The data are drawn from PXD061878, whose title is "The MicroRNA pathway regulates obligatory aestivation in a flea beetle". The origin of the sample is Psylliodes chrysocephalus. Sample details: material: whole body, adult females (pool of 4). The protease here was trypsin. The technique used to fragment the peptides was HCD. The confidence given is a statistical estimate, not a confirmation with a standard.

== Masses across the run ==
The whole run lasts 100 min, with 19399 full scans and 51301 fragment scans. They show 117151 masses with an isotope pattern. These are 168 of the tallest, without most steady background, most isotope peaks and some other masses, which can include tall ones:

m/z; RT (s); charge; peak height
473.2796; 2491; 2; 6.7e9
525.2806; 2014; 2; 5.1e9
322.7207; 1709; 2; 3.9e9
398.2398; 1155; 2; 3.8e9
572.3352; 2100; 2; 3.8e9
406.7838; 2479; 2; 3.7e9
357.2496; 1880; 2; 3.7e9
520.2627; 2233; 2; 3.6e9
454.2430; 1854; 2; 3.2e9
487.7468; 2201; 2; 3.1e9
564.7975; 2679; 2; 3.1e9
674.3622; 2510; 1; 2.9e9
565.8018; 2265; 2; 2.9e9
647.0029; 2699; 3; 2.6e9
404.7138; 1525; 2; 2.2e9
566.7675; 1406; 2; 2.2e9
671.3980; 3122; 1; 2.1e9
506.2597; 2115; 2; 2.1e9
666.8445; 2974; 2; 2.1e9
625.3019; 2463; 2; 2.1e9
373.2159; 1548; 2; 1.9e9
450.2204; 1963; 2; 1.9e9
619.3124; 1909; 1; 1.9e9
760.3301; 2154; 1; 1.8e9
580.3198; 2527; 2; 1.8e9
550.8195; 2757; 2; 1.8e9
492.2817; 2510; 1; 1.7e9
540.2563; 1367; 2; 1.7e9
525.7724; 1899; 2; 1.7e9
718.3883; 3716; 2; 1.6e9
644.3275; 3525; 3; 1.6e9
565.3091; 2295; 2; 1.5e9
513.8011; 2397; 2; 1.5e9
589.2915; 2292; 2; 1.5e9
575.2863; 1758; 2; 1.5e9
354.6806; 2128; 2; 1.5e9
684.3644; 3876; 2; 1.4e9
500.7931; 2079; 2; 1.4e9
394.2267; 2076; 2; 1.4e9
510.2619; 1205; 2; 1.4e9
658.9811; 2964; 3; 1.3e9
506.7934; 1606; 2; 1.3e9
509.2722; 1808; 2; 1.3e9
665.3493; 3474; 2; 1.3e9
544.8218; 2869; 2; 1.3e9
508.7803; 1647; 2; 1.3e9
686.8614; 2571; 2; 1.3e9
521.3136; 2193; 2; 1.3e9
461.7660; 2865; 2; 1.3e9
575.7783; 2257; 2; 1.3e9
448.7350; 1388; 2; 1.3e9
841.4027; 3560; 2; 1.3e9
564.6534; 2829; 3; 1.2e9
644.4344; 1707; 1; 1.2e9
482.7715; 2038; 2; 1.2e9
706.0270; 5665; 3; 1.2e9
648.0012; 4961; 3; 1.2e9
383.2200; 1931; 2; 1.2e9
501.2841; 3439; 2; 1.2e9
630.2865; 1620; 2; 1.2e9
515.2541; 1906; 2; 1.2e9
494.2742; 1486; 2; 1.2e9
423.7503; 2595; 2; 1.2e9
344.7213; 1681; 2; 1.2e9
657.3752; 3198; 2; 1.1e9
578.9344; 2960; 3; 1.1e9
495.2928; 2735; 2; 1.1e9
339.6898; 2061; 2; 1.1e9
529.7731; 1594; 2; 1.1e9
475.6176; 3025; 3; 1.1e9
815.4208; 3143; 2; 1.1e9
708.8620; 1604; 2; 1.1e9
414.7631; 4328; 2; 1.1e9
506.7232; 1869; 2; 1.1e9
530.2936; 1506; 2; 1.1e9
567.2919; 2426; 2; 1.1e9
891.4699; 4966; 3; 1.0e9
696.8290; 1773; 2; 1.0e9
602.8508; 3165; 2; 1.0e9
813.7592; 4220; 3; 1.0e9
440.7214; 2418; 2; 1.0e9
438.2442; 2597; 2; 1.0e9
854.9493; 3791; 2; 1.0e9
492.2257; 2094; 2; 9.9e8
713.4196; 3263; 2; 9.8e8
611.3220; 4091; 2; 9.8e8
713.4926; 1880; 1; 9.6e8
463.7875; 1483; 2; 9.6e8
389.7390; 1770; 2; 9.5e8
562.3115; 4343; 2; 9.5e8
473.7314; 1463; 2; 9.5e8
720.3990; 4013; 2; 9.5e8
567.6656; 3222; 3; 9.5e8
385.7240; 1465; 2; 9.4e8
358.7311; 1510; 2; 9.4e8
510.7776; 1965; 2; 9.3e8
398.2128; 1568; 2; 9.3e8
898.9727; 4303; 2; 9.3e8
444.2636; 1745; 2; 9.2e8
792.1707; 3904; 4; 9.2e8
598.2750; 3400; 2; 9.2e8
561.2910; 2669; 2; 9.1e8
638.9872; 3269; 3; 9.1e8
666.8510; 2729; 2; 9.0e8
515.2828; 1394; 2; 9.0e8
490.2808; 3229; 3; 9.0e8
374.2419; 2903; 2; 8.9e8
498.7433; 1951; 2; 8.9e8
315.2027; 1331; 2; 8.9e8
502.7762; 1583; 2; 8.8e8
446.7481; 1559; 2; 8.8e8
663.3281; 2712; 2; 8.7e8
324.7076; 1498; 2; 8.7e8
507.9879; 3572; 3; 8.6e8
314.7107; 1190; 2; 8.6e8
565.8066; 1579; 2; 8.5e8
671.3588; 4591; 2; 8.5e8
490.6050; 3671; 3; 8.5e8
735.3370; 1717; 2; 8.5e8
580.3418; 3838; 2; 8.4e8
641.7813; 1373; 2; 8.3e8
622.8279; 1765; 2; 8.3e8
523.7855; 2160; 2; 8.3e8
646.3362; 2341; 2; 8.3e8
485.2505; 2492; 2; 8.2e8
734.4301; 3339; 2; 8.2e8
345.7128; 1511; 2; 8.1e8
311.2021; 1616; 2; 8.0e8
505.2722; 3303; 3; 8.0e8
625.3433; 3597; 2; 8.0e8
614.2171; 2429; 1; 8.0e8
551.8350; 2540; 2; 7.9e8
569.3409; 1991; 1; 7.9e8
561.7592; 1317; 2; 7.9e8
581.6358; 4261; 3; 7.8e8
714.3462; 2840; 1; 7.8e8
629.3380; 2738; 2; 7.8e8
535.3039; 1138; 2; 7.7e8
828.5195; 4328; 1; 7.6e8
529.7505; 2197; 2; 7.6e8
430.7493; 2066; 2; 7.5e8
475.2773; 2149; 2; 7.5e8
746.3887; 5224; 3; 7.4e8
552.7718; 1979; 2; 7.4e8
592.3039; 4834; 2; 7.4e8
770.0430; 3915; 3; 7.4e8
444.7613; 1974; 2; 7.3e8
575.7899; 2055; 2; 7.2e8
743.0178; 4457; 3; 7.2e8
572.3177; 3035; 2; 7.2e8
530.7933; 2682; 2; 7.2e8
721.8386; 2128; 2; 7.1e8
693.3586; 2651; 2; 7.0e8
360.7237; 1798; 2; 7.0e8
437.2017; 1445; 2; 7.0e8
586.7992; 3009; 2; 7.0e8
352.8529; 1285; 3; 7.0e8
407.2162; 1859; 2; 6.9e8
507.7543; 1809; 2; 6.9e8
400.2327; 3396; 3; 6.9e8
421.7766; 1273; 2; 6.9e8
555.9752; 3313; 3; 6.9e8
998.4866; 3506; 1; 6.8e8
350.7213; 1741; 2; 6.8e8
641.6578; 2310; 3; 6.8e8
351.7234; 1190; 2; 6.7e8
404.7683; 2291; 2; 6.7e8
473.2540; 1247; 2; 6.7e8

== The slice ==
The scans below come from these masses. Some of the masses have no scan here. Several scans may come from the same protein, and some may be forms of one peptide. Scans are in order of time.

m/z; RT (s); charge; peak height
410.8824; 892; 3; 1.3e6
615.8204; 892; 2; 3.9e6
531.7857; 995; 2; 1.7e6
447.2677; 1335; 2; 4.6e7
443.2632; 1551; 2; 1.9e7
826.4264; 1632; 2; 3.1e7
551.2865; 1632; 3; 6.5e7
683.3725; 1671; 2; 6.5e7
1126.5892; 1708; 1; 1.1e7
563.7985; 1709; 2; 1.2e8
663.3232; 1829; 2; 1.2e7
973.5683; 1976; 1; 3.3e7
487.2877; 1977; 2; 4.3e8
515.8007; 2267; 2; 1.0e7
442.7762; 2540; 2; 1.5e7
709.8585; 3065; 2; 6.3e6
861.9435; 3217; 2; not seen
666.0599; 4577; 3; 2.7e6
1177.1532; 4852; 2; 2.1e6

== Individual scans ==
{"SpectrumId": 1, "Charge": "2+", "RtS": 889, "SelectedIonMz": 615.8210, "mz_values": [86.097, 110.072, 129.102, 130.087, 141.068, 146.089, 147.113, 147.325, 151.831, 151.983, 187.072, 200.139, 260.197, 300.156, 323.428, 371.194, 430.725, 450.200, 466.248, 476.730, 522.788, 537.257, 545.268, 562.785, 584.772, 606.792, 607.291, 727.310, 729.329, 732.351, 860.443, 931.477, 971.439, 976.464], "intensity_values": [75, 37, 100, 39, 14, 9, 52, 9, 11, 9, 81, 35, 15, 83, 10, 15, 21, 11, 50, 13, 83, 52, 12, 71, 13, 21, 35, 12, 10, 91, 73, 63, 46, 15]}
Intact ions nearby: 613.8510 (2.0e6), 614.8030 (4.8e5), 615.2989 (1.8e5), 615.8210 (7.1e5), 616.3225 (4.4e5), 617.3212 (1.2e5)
Peptide call: GELAKDDQNIK [0.99]
Source protein: ATP synthase subunit gamma (PSYICH_LOCUS10822, A0A9P0D5V1)
Interpreted peaks:
129.102	y1-H2O
732.351	y6
300.156	b3
522.788	y9 2+
187.072	b2
86.097	imm L/I
860.443	y7
931.477	y8
147.113	y1
466.248	y8 2+
971.439	b9
130.087	y1-NH3
200.139	internal-AK
430.725	y7 2+
260.197	y2
371.194	b4
729.329	b7

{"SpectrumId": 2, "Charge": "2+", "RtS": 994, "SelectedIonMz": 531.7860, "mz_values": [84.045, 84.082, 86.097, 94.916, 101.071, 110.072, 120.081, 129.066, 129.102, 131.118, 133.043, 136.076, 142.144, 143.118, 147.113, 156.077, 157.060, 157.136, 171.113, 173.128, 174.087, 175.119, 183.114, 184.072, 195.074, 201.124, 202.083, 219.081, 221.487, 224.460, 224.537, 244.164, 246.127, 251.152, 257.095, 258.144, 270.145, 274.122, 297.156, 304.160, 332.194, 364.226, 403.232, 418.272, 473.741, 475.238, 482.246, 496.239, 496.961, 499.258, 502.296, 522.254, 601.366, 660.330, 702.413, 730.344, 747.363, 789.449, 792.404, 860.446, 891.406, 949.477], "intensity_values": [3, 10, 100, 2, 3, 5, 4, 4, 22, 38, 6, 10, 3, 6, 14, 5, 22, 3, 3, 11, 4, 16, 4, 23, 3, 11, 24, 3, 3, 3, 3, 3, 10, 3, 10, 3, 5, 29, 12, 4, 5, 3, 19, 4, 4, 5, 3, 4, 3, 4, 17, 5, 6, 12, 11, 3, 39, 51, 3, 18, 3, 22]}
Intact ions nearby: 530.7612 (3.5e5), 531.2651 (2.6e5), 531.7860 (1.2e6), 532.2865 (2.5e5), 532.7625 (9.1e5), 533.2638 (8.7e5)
Peptide call: IC(cam)STVVAGQK [0.99]
Source protein: Uncharacterized protein (PSYICH_LOCUS14360, A0A9P0GFZ1)
Interpreted peaks:
86.097	imm L/I
789.449	y8
274.122	b2
129.102	y1-H2O
949.477	y9
403.232	y4
502.296	y5
147.113	y1
660.330	b6
201.124	internal-TV
173.128	internal-TV-CO
702.413	y7
246.127	a2
84.082	imm K-NH3
143.118	internal-VA-CO
133.043	imm C(cam)
601.366	y6
332.194	y3
475.238	y9 2+
129.066	internal-AG
183.114	internal-TV-H2O
171.113	internal-VA
84.045	imm Q-NH3
101.071	imm Q
258.144	y2-NH3

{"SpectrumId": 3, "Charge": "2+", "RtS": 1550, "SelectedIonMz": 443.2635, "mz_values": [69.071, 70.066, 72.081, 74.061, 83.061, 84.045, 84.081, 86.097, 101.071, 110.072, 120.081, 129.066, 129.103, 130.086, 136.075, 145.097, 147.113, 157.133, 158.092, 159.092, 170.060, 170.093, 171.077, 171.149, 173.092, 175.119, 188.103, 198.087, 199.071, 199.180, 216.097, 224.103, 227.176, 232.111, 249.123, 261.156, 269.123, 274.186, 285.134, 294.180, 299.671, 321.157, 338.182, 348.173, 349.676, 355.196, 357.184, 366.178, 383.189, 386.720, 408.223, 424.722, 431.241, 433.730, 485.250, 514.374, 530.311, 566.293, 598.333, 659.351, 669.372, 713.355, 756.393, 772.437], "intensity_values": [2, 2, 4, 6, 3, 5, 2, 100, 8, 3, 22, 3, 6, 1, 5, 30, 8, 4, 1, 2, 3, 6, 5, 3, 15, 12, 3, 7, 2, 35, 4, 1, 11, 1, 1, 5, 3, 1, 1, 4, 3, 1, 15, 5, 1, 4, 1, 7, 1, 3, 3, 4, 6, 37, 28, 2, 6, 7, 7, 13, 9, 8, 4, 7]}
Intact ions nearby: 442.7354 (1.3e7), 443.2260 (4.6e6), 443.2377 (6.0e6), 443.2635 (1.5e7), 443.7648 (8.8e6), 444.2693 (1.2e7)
Peptide call: LLEVAQGR [0.60] / something else [0.40]
Source protein: Uncharacterized protein (PSYICH_LOCUS4377, A0A9P0CNE9), if the peptide is right
Interpreted peaks:
86.097	imm L/I
199.180	a2
659.351	y6
175.119	y1
227.176	b2
101.071	imm Q
772.437	y7
530.311	y5
431.241	y4
84.045	imm E-H2O
72.081	imm V
386.720	y7 2+
158.092	y1-NH3

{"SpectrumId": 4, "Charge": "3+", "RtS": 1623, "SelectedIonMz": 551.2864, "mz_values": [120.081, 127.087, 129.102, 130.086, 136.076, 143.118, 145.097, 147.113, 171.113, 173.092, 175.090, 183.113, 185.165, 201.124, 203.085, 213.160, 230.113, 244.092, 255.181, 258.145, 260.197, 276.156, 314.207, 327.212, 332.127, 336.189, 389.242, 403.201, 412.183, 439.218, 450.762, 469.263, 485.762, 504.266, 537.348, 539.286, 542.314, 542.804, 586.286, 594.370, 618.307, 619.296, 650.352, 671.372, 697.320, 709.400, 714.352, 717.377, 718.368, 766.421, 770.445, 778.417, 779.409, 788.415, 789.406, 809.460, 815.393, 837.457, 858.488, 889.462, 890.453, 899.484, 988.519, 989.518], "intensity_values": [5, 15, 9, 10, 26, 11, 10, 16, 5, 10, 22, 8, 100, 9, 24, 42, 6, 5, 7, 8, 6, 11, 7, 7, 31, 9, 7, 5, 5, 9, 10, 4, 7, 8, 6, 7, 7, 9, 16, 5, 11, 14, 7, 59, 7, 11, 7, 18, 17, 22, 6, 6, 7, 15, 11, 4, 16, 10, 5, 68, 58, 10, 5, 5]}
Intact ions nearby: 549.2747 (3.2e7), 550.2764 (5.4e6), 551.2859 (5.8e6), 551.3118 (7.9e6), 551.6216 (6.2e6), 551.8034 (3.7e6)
Peptide call: AVRPIGDGATQFYEK [0.99]
Source protein: ATP synthase subunit gamma (PSYICH_LOCUS10822, A0A9P0D5V1)
Interpreted peaks:
136.076	imm Y
766.421	b8
147.113	y1
586.286	y4
815.393	y6
143.118	a2
709.400	b7
276.156	y2
130.086	y1-NH3
837.457	b9
129.102	y1-H2O
439.218	y3
258.145	y2-H2O
327.212	b3
714.352	y5
697.320	y5-NH3
230.113	internal-GAT
537.348	b5
120.081	imm F
594.370	b6
171.113	b2
244.092	internal-DGA
809.460	a9

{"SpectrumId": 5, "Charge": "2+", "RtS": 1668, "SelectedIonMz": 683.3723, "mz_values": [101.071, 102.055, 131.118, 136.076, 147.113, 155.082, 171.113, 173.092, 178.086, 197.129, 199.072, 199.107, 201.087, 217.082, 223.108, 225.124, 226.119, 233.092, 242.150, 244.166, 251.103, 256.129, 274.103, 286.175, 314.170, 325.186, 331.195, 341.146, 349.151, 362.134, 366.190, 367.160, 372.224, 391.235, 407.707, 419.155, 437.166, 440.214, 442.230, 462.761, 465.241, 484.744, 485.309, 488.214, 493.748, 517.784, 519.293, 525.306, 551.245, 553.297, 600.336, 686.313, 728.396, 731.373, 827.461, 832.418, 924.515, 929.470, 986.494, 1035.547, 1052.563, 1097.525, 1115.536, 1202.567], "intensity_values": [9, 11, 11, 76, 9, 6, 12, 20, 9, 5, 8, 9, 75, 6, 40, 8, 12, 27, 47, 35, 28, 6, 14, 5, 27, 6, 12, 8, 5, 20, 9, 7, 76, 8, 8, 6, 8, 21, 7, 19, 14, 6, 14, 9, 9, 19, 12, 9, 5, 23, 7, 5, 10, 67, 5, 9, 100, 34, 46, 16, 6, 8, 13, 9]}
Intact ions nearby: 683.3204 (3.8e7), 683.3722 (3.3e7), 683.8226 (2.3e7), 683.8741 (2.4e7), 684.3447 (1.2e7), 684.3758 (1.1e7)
Peptide call: AEIQPVQDIPQK [0.99]
Source protein: ATP synthase subunit gamma (PSYICH_LOCUS10822, A0A9P0D5V1)
Interpreted peaks:
924.515	y8
372.224	y3
201.087	b2
314.170	b3
553.297	internal-PVQDI
440.214	internal-PVQD
173.092	a2
517.784	y9-H2O 2+
462.761	y8 2+
1035.547	y9-NH3
485.309	y4
102.055	imm E
728.396	y6
147.113	y1
101.071	imm Q
600.336	y5
442.230	b4
1052.563	y9
325.186	internal-QPV
827.461	y7
286.175	a3
Probably mixed in: YSEGPTPDQFPK, 2+, precursor 683.32. Ions: y2 244.166, b2 251.103, y3 391.235, b4 437.166, y4 519.293, y6 731.373, y7 832.418, y8 929.470, y9 986.494, y10 1115.536, y11 1202.567

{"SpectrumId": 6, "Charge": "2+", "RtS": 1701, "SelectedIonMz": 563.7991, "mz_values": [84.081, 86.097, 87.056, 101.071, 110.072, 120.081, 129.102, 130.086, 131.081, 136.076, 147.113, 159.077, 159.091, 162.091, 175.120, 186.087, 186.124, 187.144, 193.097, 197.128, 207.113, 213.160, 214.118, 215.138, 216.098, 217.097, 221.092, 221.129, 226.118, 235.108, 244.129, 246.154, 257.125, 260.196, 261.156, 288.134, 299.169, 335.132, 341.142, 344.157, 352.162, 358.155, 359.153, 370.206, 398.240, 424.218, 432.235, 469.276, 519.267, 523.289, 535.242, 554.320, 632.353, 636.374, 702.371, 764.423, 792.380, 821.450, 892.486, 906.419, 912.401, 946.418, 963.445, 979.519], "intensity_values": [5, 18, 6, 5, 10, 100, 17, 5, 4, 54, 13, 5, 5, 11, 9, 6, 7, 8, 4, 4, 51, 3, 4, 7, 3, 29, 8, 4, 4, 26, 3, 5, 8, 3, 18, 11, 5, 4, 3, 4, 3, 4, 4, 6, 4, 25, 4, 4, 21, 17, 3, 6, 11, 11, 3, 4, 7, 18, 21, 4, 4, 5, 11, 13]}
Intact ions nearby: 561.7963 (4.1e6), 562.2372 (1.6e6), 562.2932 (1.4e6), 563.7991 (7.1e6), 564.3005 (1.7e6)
Peptide call: FSAGQIVYNK [0.99]
Source protein: ATP synthase subunit gamma (PSYICH_LOCUS10822, A0A9P0D5V1)
Interpreted peaks:
120.081	imm F
136.076	imm Y
207.113	a2
217.097	b2-H2O
235.108	b2
424.218	y3
892.486	y8
821.450	y7
86.097	imm L/I
261.156	y2
523.289	y4
129.102	y1-H2O
147.113	y1
979.519	y9
288.134	b3-H2O
636.374	y5
257.125	internal-AGQ
370.206	internal-AGQI
186.087	internal-GQ
87.056	imm N
130.086	y1-NH3
84.081	imm K-NH3
299.169	internal-GQI
101.071	imm Q
159.077	internal-SA
344.157	internal-SAGQ
764.423	y6
131.081	internal-SA-CO
398.240	internal-GQIV
244.129	y2-NH3
216.098	internal-SAG
213.160	internal-IV

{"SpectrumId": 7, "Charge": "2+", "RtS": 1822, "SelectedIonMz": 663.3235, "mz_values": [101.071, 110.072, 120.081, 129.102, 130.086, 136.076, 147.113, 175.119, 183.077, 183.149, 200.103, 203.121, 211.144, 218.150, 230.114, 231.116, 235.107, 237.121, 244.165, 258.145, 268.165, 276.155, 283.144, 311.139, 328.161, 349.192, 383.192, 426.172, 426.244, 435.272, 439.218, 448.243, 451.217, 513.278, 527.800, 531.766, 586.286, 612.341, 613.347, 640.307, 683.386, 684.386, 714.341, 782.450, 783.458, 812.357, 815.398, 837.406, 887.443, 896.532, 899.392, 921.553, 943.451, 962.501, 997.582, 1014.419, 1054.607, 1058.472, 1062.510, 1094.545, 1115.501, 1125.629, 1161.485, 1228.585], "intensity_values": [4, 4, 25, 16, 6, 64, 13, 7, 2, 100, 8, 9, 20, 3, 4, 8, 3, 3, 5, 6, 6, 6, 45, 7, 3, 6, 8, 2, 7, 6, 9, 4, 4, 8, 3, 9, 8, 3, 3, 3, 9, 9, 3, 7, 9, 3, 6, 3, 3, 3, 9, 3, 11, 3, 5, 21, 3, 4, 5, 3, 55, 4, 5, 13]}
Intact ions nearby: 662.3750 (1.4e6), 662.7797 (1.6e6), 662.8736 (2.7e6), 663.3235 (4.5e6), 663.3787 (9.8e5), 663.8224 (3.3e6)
Compared with scan 4, the neutral mass is about 326.20 Da lighter. Recurring here: scan 4's y1, y2, y3, y4, y5 and y6. Moved by the same mass: that scan's b5 to 211.144 (b2 here), b6 to 268.165 (b3 here), b7 to 383.192 (b4 here).
Peptide call: PIGDGATQFYEK [0.99]
Source protein: ATP synthase subunit gamma (PSYICH_LOCUS10822, A0A9P0D5V1)
Interpreted peaks:
183.149	a2
136.076	imm Y
1115.501	y10
283.144	internal-FY-CO
120.081	imm F
211.144	b2
129.102	y1-H2O
1228.585	y11
147.113	y1
943.451	y8
439.218	y3
383.192	b4
586.286	y4
311.139	internal-FY
130.086	y1-NH3
258.145	y2-H2O
815.398	y6
268.165	b3
276.155	y2
1058.472	y9
101.071	imm Q
230.114	internal-TQ
714.341	y5

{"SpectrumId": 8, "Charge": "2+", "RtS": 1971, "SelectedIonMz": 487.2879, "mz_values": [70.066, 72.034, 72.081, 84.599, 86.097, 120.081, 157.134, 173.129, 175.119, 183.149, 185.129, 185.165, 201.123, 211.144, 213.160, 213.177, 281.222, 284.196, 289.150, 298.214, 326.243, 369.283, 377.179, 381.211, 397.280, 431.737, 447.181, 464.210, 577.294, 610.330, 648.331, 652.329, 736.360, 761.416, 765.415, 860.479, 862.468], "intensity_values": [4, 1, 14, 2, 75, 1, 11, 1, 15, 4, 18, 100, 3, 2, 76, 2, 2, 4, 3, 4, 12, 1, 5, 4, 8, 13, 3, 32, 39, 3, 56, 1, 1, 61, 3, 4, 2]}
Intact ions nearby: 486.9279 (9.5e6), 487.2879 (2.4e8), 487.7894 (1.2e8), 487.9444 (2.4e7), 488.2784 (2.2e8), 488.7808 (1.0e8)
Peptide call: LVIAISSDR [0.99]
Source protein: ATP synthase subunit gamma (PSYICH_LOCUS10822, A0A9P0D5V1)
Interpreted peaks:
185.165	a2
213.160	b2
86.097	imm L/I
761.416	y7
648.331	y6
577.294	y5
464.210	y4
185.129	internal-IA
175.119	y1
72.081	imm V
326.243	b3
157.134	internal-IA-CO
397.280	b4
377.179	y3
860.479	y8
298.214	internal-IAI
381.211	y7 2+
284.196	internal-VIA
289.150	y5 2+
201.123	internal-IS
447.181	y4-NH3
369.283	a4
173.129	internal-IS-CO

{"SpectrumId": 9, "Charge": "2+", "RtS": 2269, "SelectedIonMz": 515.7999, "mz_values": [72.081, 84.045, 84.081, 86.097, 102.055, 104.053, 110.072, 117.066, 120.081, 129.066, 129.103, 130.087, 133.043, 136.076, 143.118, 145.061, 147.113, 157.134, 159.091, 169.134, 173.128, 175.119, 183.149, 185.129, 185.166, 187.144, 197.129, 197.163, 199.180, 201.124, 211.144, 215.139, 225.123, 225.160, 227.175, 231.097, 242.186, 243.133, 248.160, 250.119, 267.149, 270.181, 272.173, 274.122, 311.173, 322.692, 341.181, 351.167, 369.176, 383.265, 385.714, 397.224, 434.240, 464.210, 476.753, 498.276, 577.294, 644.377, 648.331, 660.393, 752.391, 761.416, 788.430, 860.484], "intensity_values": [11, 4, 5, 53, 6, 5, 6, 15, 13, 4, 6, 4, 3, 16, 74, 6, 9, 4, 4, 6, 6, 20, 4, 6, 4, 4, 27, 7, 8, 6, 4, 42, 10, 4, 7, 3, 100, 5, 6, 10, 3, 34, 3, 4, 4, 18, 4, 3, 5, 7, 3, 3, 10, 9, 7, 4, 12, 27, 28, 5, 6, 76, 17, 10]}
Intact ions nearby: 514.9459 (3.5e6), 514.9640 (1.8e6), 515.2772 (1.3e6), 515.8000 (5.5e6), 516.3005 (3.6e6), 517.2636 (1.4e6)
Compared with scan 8, this peptide measures about 57.02 Da heavier. The peaks in common include scan 8's y1, y4, y5, y6, y7 and y8. Moved by the same mass: that scan's b2 to 270.181, b3 to 383.265.
Peptide call: (cam)-LVIAISSDR [0.85] / something else [0.15]
Source protein: ATP synthase subunit gamma (PSYICH_LOCUS10822, A0A9P0D5V1)
Interpreted peaks:
242.186	a2
761.416	y7
143.118	a1
86.097	imm L/I
270.181	b2
648.331	y6
175.119	y1
577.294	y5
72.081	imm V
860.484	y8
464.210	y4
383.265	b3
201.124	internal-IS
173.128	internal-IS-CO
185.129	internal-IA
157.134	internal-IA-CO

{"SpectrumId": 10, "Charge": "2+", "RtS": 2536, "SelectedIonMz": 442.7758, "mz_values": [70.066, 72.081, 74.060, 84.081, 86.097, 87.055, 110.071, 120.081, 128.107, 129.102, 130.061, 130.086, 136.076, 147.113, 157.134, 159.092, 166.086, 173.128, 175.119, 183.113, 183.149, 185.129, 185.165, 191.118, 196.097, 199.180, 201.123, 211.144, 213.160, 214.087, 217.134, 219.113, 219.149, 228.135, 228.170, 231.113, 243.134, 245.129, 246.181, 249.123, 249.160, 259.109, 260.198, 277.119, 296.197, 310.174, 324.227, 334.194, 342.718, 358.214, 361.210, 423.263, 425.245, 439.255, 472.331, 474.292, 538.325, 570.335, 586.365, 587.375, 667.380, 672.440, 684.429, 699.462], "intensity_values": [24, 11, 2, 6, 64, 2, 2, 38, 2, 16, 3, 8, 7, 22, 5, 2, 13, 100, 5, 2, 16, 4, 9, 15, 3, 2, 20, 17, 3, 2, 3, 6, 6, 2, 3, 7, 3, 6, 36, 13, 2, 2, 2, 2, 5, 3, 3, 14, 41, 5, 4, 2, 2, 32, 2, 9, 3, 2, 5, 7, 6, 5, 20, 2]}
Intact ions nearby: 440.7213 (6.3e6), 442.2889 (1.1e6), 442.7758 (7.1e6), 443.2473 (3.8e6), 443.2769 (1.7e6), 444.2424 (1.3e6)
Peptide call: none found

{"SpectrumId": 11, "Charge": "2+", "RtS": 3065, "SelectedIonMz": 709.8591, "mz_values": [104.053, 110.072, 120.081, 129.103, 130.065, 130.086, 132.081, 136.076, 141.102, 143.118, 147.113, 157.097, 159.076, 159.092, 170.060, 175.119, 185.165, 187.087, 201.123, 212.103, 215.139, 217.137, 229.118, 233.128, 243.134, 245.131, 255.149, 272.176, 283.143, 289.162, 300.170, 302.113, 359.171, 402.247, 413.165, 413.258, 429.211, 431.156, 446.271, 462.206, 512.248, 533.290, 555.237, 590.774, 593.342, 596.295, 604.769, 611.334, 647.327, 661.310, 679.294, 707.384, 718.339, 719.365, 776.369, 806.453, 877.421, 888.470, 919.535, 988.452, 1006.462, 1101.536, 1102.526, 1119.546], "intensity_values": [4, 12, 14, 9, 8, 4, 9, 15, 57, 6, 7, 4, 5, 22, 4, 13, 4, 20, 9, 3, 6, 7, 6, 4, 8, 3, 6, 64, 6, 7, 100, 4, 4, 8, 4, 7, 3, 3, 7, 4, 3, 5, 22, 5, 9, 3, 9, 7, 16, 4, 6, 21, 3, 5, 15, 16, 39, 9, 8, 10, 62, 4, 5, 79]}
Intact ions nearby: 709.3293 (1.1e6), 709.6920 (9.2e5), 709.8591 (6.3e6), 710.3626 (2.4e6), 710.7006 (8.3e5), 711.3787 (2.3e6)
Peptide call: LWIETENMINR [0.98]
Source protein: Retinol dehydrogenase 11 (PSYICH_LOCUS6793, A0A9P0GA97)
Interpreted peaks:
300.170	b2
1119.546	y9
272.176	a2
1006.462	y8
877.421	y7
159.092	imm W
647.327	y5
776.369	y6
175.119	y1
988.452	y8-H2O
402.247	y3
243.134	internal-IE
289.162	y2
217.137	internal-MI-CO
413.258	b3
215.139	internal-IE-CO
1102.526	y9-NH3
533.290	y4
104.053	imm M
1101.536	y9-H2O
429.211	internal-WIE
245.131	internal-MI

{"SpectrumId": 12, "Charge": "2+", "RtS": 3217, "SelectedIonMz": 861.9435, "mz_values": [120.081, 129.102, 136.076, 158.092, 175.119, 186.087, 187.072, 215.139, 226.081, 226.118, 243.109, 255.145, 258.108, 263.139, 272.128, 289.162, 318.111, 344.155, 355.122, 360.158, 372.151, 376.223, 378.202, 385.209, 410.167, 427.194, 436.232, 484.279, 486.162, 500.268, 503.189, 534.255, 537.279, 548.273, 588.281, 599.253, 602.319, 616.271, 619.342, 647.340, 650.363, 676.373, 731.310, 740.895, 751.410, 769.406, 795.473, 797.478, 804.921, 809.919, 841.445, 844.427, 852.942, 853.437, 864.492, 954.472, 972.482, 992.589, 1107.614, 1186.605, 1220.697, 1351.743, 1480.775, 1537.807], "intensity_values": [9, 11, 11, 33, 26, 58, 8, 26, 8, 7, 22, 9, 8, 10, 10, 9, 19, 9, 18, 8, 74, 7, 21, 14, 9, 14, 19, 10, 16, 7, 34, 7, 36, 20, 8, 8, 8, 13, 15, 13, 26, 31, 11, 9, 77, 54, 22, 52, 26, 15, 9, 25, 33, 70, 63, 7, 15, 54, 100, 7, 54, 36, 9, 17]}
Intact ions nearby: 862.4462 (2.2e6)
Peptide call: NAGEMIDKLTLTFNR [0.99]
Source protein: ATP synthase subunit gamma (PSYICH_LOCUS10822, A0A9P0D5V1)
Interpreted peaks:
1107.614	y9
751.410	y6
372.151	b4
853.437	prec-NH3 2+
864.492	y7
186.087	b2
769.406	y13 2+
992.589	y8
1220.697	y10
537.279	y4
1351.743	y11
503.189	b5
852.942	prec-H2O 2+
158.092	a2
676.373	y11 2+
804.921	y14 2+
650.363	y5
175.119	y1
215.139	internal-LT
243.109	b3
436.232	y3
318.111	internal-GEM
355.122	b4-NH3
1537.807	y13
486.162	b5-NH3
972.482	b9
616.271	b6
731.310	b7
289.162	y2
344.155	a4
740.895	y12 2+
120.081	imm F
1480.775	y12
360.158	internal-MID
258.108	internal-AGE
599.253	b6-NH3
226.081	b3-NH3
187.072	internal-GE
588.281	a6
1186.605	b11
954.472	b9-H2O

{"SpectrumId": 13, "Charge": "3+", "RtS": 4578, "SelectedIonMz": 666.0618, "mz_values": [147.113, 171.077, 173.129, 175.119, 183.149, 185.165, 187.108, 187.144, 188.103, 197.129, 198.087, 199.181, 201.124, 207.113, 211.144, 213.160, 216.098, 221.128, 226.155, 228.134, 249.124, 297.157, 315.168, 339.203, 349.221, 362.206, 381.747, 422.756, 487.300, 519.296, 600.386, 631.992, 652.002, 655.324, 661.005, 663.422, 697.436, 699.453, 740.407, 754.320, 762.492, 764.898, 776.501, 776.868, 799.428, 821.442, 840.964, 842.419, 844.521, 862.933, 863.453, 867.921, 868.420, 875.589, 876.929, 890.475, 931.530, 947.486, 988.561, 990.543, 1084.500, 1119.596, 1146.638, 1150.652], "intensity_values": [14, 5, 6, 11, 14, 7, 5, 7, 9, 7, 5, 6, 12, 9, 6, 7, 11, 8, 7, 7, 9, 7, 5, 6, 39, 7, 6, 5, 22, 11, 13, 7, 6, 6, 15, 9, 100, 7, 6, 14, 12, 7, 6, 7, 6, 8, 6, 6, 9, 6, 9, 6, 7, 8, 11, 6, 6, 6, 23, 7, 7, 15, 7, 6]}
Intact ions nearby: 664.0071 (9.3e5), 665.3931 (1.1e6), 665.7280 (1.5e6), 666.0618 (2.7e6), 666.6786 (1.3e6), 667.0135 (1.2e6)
Peptide call: VPKPLQVLMGSFPIAQLR picked at isotope +2 [0.99]
Source protein: Guanine nucleotide-binding protein-like 1 (PSYICH_LOCUS3192, A0A9P0CLZ7)
Interpreted peaks:
697.436	y6
349.221	y6 2+
988.561	y9
487.300	y4
1119.596	y10
183.149	internal-PL-CO
600.386	y5
762.492	b7
175.119	y1
663.422	b6
185.165	internal-VL-CO
228.134	internal-QV
213.160	internal-VL
226.155	internal-PK
197.129	b2
339.203	internal-PLQ
1150.652	b11
931.530	y8
211.144	internal-PL
381.747	b7 2+
422.756	y7 2+

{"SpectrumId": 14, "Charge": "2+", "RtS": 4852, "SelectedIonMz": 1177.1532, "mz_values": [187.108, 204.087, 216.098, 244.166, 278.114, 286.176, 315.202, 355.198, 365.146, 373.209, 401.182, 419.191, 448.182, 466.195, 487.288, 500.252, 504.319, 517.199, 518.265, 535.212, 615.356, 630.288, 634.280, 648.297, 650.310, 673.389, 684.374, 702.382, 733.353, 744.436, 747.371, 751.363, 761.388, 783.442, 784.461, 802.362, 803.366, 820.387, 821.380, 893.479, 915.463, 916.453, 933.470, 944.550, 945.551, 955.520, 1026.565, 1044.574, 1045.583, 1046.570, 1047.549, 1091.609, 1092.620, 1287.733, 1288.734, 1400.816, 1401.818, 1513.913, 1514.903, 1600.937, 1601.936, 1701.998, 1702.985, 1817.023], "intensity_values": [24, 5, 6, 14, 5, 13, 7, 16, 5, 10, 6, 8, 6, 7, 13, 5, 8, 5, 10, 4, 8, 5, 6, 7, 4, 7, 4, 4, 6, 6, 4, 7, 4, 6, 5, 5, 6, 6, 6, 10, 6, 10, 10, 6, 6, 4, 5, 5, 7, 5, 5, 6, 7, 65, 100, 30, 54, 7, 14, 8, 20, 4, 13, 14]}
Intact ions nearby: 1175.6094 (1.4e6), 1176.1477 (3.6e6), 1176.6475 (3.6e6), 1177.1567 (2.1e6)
Peptide call: SVVSYNTSILPVFSLASVTAAPK picked at isotope +2 [0.99]
Source protein: ATP synthase subunit gamma (PSYICH_LOCUS10822, A0A9P0D5V1)
Interpreted peaks:
1288.734	y13 isotope
1287.733	y13
1401.818	y14 isotope
1400.816	y14
187.108	b2
1601.936	y16 isotope
355.198	b4-H2O
244.166	y2
1514.903	y15 isotope
487.288	y5
286.176	b3
518.265	b5-H2O
373.209	b4
933.470	b9-H2O
1600.937	y16
751.363	b7
673.389	y7
466.195	internal-SYNT
1092.620	y11 isotope
1513.913	y15
315.202	y3
1091.609	y11
216.098	internal-NT
945.551	y10 isotope
733.353	b7-H2O
944.550	y10
820.387	b8-H2O
365.146	internal-SYN
278.114	internal-YN
650.310	b6

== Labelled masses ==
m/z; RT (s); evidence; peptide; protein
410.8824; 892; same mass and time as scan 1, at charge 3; GELAKDDQNIK; ATP synthase subunit gamma (A0A9P0D5V1)
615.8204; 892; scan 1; GELAKDDQNIK; ATP synthase subunit gamma (A0A9P0D5V1)
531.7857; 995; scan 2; IC(cam)STVVAGQK; Uncharacterized protein (A0A9P0GFZ1)
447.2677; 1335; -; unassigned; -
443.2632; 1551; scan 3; LLEVAQGR (uncertain); Uncharacterized protein (A0A9P0CNE9), if the peptide is right
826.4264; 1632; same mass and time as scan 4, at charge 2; AVRPIGDGATQFYEK; ATP synthase subunit gamma (A0A9P0D5V1)
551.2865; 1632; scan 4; AVRPIGDGATQFYEK; ATP synthase subunit gamma (A0A9P0D5V1)
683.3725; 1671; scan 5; AEIQPVQDIPQK; ATP synthase subunit gamma (A0A9P0D5V1)
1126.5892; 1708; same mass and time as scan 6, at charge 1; FSAGQIVYNK; ATP synthase subunit gamma (A0A9P0D5V1)
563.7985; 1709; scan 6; FSAGQIVYNK; ATP synthase subunit gamma (A0A9P0D5V1)
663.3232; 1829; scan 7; PIGDGATQFYEK; ATP synthase subunit gamma (A0A9P0D5V1)
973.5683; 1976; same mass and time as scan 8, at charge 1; LVIAISSDR; ATP synthase subunit gamma (A0A9P0D5V1)
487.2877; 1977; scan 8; LVIAISSDR; ATP synthase subunit gamma (A0A9P0D5V1)
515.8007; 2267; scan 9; (cam)-LVIAISSDR; ATP synthase subunit gamma (A0A9P0D5V1)
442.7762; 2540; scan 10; unassigned; -
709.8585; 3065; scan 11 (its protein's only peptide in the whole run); LWIETENMINR; Retinol dehydrogenase 11 (A0A9P0GA97) (rests on one peptide)
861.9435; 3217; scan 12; NAGEMIDKLTLTFNR; ATP synthase subunit gamma (A0A9P0D5V1)
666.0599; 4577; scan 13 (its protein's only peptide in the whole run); VPKPLQVLMGSFPIAQLR picked at isotope +2; Guanine nucleotide-binding protein-like 1 (A0A9P0CLZ7) (rests on one peptide)
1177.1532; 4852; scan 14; SVVSYNTSILPVFSLASVTAAPK picked at isotope +2; ATP synthase subunit gamma (A0A9P0D5V1)

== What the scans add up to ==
- Scans 1, 4, 5, 6, 7, 8, 9, 12 and 14: 8 peptides of ATP synthase subunit gamma (PSYICH_LOCUS10822, A0A9P0D5V1). These scans cover residues 67-102, 118-128, 179-188, 191-213 and 262-276 of its 296 residues.